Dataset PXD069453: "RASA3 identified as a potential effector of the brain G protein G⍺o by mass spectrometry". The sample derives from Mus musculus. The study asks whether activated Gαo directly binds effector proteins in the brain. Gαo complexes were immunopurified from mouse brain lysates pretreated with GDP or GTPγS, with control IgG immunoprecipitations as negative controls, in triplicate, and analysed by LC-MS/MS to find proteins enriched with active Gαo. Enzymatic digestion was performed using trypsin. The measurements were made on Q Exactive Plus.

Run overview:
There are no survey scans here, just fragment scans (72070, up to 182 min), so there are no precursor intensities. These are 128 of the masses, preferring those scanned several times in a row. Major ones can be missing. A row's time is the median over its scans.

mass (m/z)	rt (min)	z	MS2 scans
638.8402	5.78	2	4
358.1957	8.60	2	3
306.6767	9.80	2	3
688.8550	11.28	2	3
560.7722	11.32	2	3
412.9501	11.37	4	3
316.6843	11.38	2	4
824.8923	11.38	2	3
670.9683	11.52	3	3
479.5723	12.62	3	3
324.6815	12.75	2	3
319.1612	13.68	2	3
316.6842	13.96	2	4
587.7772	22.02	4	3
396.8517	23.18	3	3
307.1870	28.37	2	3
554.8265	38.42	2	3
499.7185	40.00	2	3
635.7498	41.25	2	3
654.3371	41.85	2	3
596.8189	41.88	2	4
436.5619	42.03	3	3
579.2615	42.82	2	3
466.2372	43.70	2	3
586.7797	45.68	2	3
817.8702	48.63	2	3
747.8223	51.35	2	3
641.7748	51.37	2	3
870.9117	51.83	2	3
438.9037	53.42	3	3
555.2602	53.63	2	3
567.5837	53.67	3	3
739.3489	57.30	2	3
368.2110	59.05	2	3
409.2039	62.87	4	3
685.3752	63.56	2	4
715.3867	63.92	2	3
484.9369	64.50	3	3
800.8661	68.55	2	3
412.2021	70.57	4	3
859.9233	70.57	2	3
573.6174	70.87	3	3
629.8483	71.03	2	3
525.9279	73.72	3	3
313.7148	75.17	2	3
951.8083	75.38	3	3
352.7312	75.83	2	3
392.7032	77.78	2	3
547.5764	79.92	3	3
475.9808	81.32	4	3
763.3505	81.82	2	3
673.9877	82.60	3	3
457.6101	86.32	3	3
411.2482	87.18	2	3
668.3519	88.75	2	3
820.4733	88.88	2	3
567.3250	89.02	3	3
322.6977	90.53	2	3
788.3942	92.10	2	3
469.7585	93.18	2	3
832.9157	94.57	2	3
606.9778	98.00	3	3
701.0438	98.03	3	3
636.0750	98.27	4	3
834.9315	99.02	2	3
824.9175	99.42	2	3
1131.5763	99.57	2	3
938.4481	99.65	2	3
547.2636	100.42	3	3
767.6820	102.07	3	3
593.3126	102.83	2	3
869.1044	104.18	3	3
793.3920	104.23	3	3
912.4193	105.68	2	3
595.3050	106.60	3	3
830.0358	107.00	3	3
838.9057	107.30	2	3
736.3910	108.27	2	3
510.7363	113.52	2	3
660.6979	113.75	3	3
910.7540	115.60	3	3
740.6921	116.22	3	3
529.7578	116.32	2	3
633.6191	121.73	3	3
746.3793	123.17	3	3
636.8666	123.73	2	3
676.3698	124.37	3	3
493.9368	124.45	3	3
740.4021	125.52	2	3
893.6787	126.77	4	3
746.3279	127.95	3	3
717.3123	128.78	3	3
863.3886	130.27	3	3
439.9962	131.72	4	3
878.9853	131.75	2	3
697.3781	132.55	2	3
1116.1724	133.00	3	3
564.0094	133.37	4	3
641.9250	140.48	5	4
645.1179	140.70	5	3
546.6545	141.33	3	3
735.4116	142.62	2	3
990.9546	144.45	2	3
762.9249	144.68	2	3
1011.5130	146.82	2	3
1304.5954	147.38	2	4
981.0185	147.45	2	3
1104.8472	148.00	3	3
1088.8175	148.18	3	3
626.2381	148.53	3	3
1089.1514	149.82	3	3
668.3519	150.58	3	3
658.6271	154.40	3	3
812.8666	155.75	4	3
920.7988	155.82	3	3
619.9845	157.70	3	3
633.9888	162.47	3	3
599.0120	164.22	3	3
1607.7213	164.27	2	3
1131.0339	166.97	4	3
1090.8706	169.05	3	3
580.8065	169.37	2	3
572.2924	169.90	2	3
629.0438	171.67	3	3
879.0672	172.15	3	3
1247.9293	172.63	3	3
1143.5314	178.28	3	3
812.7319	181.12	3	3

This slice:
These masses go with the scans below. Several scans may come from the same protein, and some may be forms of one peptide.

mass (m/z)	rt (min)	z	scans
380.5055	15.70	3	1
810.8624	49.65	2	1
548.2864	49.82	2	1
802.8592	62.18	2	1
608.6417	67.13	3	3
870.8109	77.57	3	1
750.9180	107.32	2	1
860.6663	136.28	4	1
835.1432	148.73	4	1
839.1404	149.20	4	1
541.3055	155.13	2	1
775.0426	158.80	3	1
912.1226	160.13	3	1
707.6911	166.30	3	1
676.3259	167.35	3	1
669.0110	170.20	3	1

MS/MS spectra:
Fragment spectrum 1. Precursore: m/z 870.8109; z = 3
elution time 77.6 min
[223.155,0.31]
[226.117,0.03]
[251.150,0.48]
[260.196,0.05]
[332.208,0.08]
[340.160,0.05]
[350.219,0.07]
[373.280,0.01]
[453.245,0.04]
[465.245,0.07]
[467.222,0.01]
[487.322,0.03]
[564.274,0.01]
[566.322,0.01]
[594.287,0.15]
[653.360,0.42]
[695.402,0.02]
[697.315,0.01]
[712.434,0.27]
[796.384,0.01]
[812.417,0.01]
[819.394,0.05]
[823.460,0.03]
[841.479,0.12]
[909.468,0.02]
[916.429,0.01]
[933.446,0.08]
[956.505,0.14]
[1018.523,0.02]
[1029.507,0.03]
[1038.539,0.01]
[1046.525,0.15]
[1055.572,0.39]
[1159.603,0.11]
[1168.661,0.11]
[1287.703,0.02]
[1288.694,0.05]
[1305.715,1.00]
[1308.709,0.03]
Putative peptide: unidentified

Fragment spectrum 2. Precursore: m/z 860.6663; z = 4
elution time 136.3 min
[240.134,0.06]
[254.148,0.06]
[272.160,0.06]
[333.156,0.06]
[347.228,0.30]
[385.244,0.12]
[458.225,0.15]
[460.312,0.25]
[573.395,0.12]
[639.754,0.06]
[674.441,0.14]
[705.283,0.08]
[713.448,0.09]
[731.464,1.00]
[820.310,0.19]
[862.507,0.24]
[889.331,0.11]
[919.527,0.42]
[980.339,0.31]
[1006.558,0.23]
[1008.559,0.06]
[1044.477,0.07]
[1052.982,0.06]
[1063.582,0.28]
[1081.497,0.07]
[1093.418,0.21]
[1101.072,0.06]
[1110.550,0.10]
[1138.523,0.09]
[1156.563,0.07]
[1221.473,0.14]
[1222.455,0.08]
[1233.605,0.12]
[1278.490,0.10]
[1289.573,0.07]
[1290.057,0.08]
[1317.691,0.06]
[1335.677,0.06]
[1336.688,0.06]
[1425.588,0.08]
Putative peptide: KEAESC[+57.0215]DC[+57.0215]LQGFQLTHSLGGGTGSGMGTLLISK
ID confidence: 0.99
Source protein: Tubulin beta-4B chain (Tubb4b, P68372) (or a close relative)
Peak labels:
240.134	b2-H2O
254.148	internal GTL-H2O
272.160	internal GTL
333.156	internal QGF
347.228	y3
385.244	internal GTLL
458.225	b4
460.312	y4
573.395	y5
639.754	b11++
674.441	y6
705.283	b6
713.448	y7-H2O
731.464	y7
820.310	b7
862.507	y8
919.527	y9
980.339	b8
1006.558	y10
1044.477	b18-NH3++
1052.982	b18++
1063.582	y11
1081.497	b19++
1093.418	b9
1101.072	y23-H2O++
1138.523	b21++
1221.473	b10
1278.490	b11
1289.573	b25++
1317.691	y15-H2O
1335.677	y15
1336.688	y15 isotope
1425.588	b12

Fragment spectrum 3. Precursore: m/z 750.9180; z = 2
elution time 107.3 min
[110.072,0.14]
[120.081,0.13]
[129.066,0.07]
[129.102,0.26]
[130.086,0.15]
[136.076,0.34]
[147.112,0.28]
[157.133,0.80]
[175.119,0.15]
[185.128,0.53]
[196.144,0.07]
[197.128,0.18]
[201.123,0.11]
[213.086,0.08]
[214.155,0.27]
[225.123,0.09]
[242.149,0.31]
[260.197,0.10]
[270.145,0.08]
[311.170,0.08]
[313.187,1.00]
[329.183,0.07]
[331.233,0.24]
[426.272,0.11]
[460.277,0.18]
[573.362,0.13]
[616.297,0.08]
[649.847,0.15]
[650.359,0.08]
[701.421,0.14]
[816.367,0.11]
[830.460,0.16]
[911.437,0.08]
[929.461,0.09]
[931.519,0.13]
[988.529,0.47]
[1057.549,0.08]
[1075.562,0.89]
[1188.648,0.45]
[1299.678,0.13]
Putative peptide: AIQLSGTEQLEALK
ID confidence: 0.99
Source protein: COP9 signalosome complex subunit 4 (Cops4, O88544)
Peak labels:
129.102	y1-H2O
130.086	y1-NH3
147.112	y1
157.133	a2
185.128	b2
201.123	internal LS
214.155	internal IQ-CO
242.149	internal IQ
260.197	y2
311.170	internal QLS-H2O
313.187	b3
329.183	internal QLS
331.233	y3
426.272	b4
460.277	y4
573.362	y5
649.847	y12-H2O++
701.421	y6
830.460	y7
911.437	b9-NH3
988.529	y9
1057.549	y10-H2O
1075.562	y10
1188.648	y11
1299.678	y12-NH3

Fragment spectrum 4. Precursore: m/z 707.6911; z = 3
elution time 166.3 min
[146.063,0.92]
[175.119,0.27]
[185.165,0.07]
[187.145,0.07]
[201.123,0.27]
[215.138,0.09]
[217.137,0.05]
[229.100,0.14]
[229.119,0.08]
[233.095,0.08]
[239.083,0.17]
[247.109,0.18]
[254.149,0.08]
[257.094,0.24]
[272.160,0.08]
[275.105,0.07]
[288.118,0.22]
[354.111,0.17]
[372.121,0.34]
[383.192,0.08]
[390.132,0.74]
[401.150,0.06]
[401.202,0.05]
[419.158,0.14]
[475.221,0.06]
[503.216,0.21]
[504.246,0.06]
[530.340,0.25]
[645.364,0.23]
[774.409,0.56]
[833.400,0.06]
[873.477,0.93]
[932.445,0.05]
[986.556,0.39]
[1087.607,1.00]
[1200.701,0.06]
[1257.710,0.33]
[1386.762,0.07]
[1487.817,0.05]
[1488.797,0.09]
Putative peptide: [+26.0157]-M[+15.9949]TDIMTEGITIVEDINKR
ID confidence: 0.90
Source protein: Syntaxin-binding protein 1 (Stxbp1, O08599)
Peak labels:
146.063	a1
175.119	y1
187.145	internal IT-CO
201.123	internal DI-CO
215.138	internal IT
229.119	internal DI
233.095	internal MT
247.109	a2
254.149	internal GIT-H2O
257.094	b2-H2O
272.160	internal GIT
275.105	b2
288.118	internal TEG
372.121	b3-H2O
390.132	b3
401.202	internal TEGI
419.158	internal MTEG
475.221	a4
503.216	b4
530.340	y4
645.364	y5
774.409	y6
873.477	y7
986.556	y8
1087.607	y9
1200.701	y10
1257.710	y11
1386.762	y12
1487.817	y13

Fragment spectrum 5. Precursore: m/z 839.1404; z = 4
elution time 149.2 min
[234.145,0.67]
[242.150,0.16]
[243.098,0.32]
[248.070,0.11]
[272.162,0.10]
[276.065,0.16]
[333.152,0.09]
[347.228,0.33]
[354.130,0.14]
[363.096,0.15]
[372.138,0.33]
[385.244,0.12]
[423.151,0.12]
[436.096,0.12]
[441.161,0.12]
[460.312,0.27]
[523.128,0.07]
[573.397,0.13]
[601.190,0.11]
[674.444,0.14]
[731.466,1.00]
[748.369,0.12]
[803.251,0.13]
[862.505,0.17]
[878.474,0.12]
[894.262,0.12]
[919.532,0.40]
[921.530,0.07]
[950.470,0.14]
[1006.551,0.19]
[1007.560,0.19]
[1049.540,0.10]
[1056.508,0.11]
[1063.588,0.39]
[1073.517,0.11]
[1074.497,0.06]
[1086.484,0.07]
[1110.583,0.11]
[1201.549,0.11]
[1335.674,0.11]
Putative peptide: [+42.0106]-EAESC[+57.0215]DC[+57.0215]LQGFQLTHSLGGGTGSGMGTLLISK
ID confidence: 0.40
Source protein: Tubulin beta-4B chain (Tubb4b, P68372) (or a close relative), if the peptide is right
Peak labels:
234.145	y2
242.150	internal LQ
243.098	b2
248.070	internal SC[+57.0215]
272.162	internal GTL
276.065	internal C[+57.0215]D
333.152	internal QGF
347.228	y3
354.130	b3-H2O
363.096	internal SC[+57.0215]D
372.138	b3
385.244	internal GTLL
436.096	internal C[+57.0215]DC[+57.0215]
441.161	b4-H2O
460.312	y4
523.128	internal SC[+57.0215]DC[+57.0215]
573.397	y5
601.190	b5-H2O
674.444	y6
731.466	y7
862.505	y8
894.262	b7
919.532	y9
1006.551	y10
1007.560	y10 isotope
1063.588	y11

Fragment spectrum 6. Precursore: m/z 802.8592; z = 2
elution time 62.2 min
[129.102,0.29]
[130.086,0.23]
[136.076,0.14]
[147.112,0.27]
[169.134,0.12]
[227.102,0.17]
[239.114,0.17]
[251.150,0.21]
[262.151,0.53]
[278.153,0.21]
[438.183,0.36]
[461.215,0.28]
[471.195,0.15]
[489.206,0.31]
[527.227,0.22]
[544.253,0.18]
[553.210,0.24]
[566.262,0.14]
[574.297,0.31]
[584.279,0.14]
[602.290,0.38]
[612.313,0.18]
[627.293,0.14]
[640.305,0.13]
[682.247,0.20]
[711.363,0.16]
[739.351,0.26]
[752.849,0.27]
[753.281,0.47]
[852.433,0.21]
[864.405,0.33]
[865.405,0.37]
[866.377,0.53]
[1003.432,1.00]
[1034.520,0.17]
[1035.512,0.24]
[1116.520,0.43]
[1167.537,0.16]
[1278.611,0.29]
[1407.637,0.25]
Putative peptide: YSTHLHLAEDC[+57.0215]MK
ID confidence: 0.90
Source protein: Syntaxin-binding protein 1 (Stxbp1, O08599)
Peak labels:
129.102	y1-H2O
130.086	y1-NH3
136.076	imm Y
147.112	y1
239.114	internal TH
251.150	internal HL
278.153	y2
438.183	y3
461.215	a4
471.195	b4-H2O
489.206	b4
553.210	y4
574.297	a5
584.279	b10++
602.290	b5
627.293	y10++
682.247	y5
739.351	b6
753.281	y6
852.433	b7
866.377	y7
1003.432	y8
1034.520	b9-H2O
1116.520	y9
1167.537	b10

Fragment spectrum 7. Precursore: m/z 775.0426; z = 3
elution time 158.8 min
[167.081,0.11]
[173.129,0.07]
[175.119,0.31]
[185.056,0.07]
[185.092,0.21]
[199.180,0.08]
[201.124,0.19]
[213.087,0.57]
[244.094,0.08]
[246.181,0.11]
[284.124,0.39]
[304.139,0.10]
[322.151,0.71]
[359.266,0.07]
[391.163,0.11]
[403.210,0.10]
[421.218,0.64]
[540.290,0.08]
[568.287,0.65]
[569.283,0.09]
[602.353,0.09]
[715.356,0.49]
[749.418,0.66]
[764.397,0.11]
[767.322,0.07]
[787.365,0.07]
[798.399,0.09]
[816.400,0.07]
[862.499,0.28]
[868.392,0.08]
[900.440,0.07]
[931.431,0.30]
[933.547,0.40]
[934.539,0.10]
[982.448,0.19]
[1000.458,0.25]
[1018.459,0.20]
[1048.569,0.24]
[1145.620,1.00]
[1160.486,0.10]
Putative peptide: [+42.0106]-AAHVFFTDSC[+57.0215]PDALFNELVK
ID confidence: 0.90
Source protein: Syntaxin-binding protein 1 (Stxbp1, O08599)
Peak labels:
167.081	b2-H2O
185.092	b2
213.087	internal PD
244.094	internal NE
246.181	y2
284.124	internal PDA
304.139	b3-H2O
322.151	b3
359.266	y3
391.163	internal FNE
403.210	b4-H2O
421.218	b4
540.290	a5
568.287	b5
602.353	y5
715.356	b6
749.418	y6
798.399	b7-H2O
816.400	b7
862.499	y7
931.431	b8
933.547	y8
1000.458	b9-H2O
1018.459	b9
1048.569	y9
1145.620	y10
1160.486	b10-H2O

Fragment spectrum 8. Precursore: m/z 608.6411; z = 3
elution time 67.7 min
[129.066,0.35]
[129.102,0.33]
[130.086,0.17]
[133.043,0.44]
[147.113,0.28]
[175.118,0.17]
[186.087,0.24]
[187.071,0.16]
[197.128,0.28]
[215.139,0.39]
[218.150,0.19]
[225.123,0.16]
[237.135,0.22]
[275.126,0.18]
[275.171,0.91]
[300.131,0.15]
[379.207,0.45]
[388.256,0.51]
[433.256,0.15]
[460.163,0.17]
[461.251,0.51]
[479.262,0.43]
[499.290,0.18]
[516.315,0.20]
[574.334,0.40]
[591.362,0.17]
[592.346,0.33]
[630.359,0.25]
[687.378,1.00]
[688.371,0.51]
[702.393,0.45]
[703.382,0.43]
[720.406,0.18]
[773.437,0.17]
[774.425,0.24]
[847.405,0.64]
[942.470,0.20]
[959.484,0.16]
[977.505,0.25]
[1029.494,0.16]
Putative peptide: EIVHIQAGQ[+0.9840]C[+57.0215]GNQIGAK
ID confidence: 0.95
Source protein: Tubulin beta-4B chain (Tubb4b, P68372) (or a close relative)
Peak labels:
129.066	internal AG
129.102	y1-H2O
130.086	y1-NH3
133.043	imm C(cam)
147.113	y1
187.071	internal GQ[+0.9840]
215.139	a2
218.150	y2
225.123	b2-H2O
237.135	internal VH
275.171	y3
300.131	internal GNQ
379.207	internal HIQ
388.256	y4
460.163	internal C[+57.0215]GNQ
461.251	b4-H2O
479.262	b4
499.290	y5-NH3
516.315	y5
574.334	b5-H2O
592.346	b5
630.359	y6
687.378	y7
702.393	b6-H2O
703.382	b6-NH3
720.406	b6
773.437	b7-H2O
847.405	y8
977.505	b9

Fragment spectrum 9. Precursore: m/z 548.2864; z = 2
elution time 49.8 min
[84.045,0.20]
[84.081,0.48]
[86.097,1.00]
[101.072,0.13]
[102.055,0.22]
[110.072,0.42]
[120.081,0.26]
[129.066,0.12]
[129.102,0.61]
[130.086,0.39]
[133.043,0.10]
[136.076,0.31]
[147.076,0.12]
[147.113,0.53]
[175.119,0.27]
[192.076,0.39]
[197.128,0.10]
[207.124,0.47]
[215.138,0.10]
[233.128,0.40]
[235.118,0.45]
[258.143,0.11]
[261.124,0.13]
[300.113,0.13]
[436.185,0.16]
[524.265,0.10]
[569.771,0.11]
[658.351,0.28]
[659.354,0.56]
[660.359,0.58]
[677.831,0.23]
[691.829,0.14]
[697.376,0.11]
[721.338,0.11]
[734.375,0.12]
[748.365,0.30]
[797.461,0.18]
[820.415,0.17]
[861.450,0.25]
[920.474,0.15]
Putative peptide: [+26.0157]-AHIAQLC[+57.0215]EK
ID confidence: 0.70
Source protein: Clathrin heavy chain 1 (Cltc, Q68FD5), if the peptide is right
Peak labels:
84.045	imm E-H2O
84.081	imm K-NH3
86.097	imm L/I
101.072	imm Q
102.055	imm E
110.072	imm H
129.102	y1-H2O
130.086	y1-NH3
133.043	imm C(cam)
147.113	y1
207.124	a2
235.118	b2
258.143	y2-H2O
436.185	y3
748.365	y6
820.415	b7
861.450	y7

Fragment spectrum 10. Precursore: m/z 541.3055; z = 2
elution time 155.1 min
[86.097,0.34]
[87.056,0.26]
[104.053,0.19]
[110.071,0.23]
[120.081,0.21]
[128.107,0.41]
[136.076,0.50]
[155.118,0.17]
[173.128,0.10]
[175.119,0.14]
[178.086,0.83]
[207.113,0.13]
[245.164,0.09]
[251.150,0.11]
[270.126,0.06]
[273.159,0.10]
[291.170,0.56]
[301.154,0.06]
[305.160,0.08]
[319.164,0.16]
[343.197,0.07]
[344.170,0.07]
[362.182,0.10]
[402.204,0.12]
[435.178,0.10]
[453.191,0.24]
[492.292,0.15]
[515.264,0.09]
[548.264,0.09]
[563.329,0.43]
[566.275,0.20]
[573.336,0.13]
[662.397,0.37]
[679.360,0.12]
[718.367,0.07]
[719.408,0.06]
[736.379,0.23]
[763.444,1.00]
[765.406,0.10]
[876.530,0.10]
Putative peptide: [+42.0106]-YLTVAAVFR
ID confidence: 0.80
Source protein: Tubulin beta-4B chain (Tubb4b, P68372) (or a close relative), if the peptide is right
Peak labels:
86.097	imm L/I
120.081	imm F
136.076	imm Y
175.119	y1
178.086	a1
291.170	a2
301.154	b2-H2O
305.160	y2-NH3
319.164	b2
343.197	internal TVAA
402.204	b3-H2O
492.292	y4
563.329	y5
662.397	y6
763.444	y7
876.530	y8

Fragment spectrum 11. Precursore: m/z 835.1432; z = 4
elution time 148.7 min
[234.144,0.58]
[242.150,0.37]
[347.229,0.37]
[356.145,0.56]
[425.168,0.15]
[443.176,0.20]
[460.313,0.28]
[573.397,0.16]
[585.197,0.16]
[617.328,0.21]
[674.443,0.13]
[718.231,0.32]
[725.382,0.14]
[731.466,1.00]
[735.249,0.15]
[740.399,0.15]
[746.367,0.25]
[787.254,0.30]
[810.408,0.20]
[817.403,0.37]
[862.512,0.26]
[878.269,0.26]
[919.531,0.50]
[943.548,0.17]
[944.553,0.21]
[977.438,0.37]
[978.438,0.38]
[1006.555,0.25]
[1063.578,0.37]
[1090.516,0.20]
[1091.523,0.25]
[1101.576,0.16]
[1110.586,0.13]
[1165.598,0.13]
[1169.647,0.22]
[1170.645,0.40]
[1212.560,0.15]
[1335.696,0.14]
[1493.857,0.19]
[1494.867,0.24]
Against scan 2, this peptide measures about 102.09 Da lighter. Recurring here: that scan's y5, y6, y7, y8, y9, y10, y11 and y15. Shifted by that mass: scan 2's b7 to 718.231 (b6 here).
Putative peptide: [+26.0157]-EAESC[+57.0215]DC[+57.0215]LQGFQLTHSLGGGTGSGMGTLLISK
ID confidence: 0.90
Source protein: Tubulin beta-4B chain (Tubb4b, P68372) (or a close relative)
Peak labels:
234.144	y2
242.150	internal LQ
347.229	y3
356.145	b3
425.168	b4-H2O
443.176	b4
460.313	y4
573.397	y5
585.197	b5-H2O
674.443	y6
718.231	b6
731.466	y7
740.399	y23+++
862.512	y8
878.269	b7
919.531	y9
1006.555	y10
1063.578	y11
1101.576	y23-NH3++
1165.598	y24-NH3++
1335.696	y15

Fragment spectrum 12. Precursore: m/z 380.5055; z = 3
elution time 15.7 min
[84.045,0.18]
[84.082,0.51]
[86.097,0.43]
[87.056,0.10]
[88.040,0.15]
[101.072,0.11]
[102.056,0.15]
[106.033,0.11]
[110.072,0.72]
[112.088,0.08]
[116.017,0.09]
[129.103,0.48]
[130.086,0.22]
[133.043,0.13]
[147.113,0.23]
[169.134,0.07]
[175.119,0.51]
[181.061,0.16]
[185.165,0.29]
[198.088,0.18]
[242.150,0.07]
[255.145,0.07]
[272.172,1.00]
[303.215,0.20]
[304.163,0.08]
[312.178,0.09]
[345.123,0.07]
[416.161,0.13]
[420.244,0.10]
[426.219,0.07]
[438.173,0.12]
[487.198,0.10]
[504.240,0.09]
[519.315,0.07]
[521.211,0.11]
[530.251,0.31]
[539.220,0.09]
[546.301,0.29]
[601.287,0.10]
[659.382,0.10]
Putative peptide: HANN[+0.9840]TASMHR
ID confidence: 0.60
Other candidates: HAN[+0.9840]NTASMHR (prob. 0.35)
Too few site-determining ions to place the modification firmly.
Source protein: Cannabinoid receptor 1 (Cnr1, P47746)
Peak labels (best match):
87.056	imm N
110.072	imm H
112.088	imm R-NH3
175.119	y1
312.178	y2
438.173	b4
521.211	b5-H2O
530.251	y4
539.220	b5
601.287	y5

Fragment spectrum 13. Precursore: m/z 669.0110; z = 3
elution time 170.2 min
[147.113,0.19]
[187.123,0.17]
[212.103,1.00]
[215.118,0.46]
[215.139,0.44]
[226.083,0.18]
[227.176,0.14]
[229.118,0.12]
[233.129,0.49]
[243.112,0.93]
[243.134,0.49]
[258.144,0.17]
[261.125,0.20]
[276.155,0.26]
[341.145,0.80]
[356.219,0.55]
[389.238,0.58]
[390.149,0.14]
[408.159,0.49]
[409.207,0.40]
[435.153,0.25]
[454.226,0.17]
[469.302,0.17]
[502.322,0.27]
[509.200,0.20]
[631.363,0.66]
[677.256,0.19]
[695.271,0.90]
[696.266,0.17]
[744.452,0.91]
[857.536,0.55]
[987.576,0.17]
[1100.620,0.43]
Putative peptide: [+42.0106]-AFM[+15.9949]TADLPNELIELLEK
ID confidence: 0.85
Source protein: Clathrin heavy chain 1 (Cltc, Q68FD5)
Peak labels:
147.113	y1
212.103	internal PN
215.139	internal EL-CO
227.176	internal LI
229.118	internal DL
233.129	a2
243.112	b2-H2O
243.134	internal EL
258.144	y2-H2O
261.125	b2
276.155	y2
341.145	internal PNE
356.219	internal ELI
389.238	y3
390.149	b3-H2O
408.159	b3
435.153	internal M[+15.9949]TAD
454.226	internal LPNE
469.302	internal LIEL
502.322	y4
509.200	b4
631.363	y5
677.256	b6-H2O
695.271	b6
744.452	y6
857.536	y7
1100.620	y9

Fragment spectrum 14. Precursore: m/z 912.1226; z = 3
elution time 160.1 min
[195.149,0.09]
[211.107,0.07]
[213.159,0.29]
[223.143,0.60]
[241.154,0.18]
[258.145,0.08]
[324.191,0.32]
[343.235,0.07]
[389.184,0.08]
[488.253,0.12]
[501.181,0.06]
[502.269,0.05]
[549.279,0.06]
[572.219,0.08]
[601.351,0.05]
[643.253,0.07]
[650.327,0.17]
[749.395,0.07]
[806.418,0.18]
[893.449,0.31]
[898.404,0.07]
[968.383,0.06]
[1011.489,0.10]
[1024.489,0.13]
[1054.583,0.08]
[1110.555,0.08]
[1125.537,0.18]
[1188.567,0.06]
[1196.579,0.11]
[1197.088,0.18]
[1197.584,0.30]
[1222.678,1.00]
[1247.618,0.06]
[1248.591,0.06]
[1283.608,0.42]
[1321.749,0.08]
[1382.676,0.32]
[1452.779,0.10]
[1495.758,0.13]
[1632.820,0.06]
Putative peptide: [+26.0157]-LTTPTYGDLNHLVSATMSGVTTC[+57.0215]LR
ID confidence: 0.85
Source protein: Tubulin beta-4B chain (Tubb4b, P68372) (or a close relative)
Peak labels:
213.159	a2
223.143	b2-H2O
241.154	b2
258.145	internal VSA
324.191	b3-H2O
549.279	y4
650.327	y5
749.395	y6
806.418	y7
893.449	y8
1024.489	y9
1125.537	y10
1188.567	y22-NH3++
1196.579	y11
1197.088	y22++
1197.584	y22++ isotope
1283.608	y12
1382.676	y13
1495.758	y14
1632.820	y15

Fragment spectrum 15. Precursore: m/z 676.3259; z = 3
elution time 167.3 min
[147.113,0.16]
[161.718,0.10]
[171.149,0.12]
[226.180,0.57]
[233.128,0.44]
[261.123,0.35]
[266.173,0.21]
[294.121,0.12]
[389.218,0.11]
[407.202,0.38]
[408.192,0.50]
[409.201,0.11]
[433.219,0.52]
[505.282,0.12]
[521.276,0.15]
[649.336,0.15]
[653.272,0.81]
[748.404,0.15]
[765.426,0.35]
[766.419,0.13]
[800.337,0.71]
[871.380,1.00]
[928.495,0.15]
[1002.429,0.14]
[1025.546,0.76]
Putative peptide: [+42.0106]-HNIMDFAMPYFIQVMK
ID confidence: 0.90
Source protein: Clathrin heavy chain 1 (Cltc, Q68FD5)
Peak labels:
147.113	y1
261.123	y2-NH3
294.121	b2
389.218	internal FIQ
407.202	b3
408.192	internal PYF
505.282	y4
521.276	internal PYFI
649.336	internal PYFIQ
653.272	b5
748.404	y6-NH3
765.426	y6
800.337	b6
871.380	b7
928.495	y7
1002.429	b8
1025.546	y8

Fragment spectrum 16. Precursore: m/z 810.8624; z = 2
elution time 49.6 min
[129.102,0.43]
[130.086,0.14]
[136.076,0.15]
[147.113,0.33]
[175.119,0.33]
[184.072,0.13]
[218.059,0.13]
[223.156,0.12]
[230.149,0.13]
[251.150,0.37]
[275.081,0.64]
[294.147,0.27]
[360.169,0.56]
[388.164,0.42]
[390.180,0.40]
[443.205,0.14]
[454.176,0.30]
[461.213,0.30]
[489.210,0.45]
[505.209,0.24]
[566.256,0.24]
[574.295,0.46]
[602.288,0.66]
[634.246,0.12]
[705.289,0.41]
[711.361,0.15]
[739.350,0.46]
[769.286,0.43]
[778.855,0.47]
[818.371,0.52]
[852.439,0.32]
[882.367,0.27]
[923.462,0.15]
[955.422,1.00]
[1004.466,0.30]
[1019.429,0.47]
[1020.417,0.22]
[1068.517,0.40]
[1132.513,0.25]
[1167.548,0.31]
Compared with scan 6, the neutral mass is about 16.01 Da heavier. Recurring here: scan 6's b4, b5, b6, b7, b10 and y1. Shifted by that mass: that scan's y6 to 769.286, y7 to 882.367, y8 to 1019.429, y9 to 1132.513.
Putative peptide: YSTHLHLAEDC[+57.0215]M[+15.9949]K
ID confidence: 0.99
Source protein: Syntaxin-binding protein 1 (Stxbp1, O08599)
Peak labels:
129.102	y1-H2O
130.086	y1-NH3
136.076	imm Y
147.113	y1
230.149	y2-CH4SO
294.147	y2
390.180	y3-CH4SO
454.176	y3
461.213	a4
489.210	b4
505.209	y4-CH4SO
574.295	a5
602.288	b5
634.246	y5-CH4SO
705.289	y6-CH4SO
711.361	a6
739.350	b6
769.286	y6
818.371	y7-CH4SO
852.439	b7
882.367	y7
923.462	b8
1019.429	y8
1068.517	y9-CH4SO
1132.513	y9
1167.548	b10

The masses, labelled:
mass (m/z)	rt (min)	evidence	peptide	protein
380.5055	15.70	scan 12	HANN[+0.9840]TASMHR (site uncertain)	Cnr1
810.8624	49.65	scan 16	YSTHLHLAEDC[+57.0215]M[+15.9949]K	Stxbp1
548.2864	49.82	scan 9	[+26.0157]-AHIAQLC[+57.0215]EK (uncertain)	Cltc, if the peptide is right
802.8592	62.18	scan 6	YSTHLHLAEDC[+57.0215]MK	Stxbp1
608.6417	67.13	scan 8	EIVHIQAGQ[+0.9840]C[+57.0215]GNQIGAK	Tubb4b (or a close relative)
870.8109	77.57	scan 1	unknown	-
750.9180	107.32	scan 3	AIQLSGTEQLEALK	Cops4
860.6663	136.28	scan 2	KEAESC[+57.0215]DC[+57.0215]LQGFQLTHSLGGGTGSGMGTLLISK	Tubb4b (or a close relative)
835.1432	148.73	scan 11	[+26.0157]-EAESC[+57.0215]DC[+57.0215]LQGFQLTHSLGGGTGSGMGTLLISK	Tubb4b (or a close relative)
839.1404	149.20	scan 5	[+42.0106]-EAESC[+57.0215]DC[+57.0215]LQGFQLTHSLGGGTGSGMGTLLISK (only a guess)	Tubb4b (or a close relative), if the peptide is right
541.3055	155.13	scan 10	[+42.0106]-YLTVAAVFR (uncertain)	Tubb4b (or a close relative), if the peptide is right
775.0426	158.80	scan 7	[+42.0106]-AAHVFFTDSC[+57.0215]PDALFNELVK	Stxbp1
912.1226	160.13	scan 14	[+26.0157]-LTTPTYGDLNHLVSATMSGVTTC[+57.0215]LR	Tubb4b (or a close relative)
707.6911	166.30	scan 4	[+26.0157]-M[+15.9949]TDIMTEGITIVEDINKR	Stxbp1
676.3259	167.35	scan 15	[+42.0106]-HNIMDFAMPYFIQVMK	Cltc
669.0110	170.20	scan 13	[+42.0106]-AFM[+15.9949]TADLPNELIELLEK	Cltc

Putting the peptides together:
- Scans 2, 8, 11 and 14: 4 peptides of Tubulin beta-4B chain (Tubb4b, P68372). These scans cover residues 3-19, 122-154 and 217-241 of its 445 residues. Each could also come from a close relative. Scans 5 and 10 may belong here too.
- Scans 4, 6, 7 and 16: 3 peptides of Syntaxin-binding protein 1 (Stxbp1, O08599). These scans cover residues 47-64, 101-120 and 344-356 of its 594 residues.
- Scans 13 and 15: 2 peptides of Clathrin heavy chain 1 (Cltc, Q68FD5). These scans cover residues 994-1010 and 1589-1604 of its 1675 residues. Scan 9 may belong here too.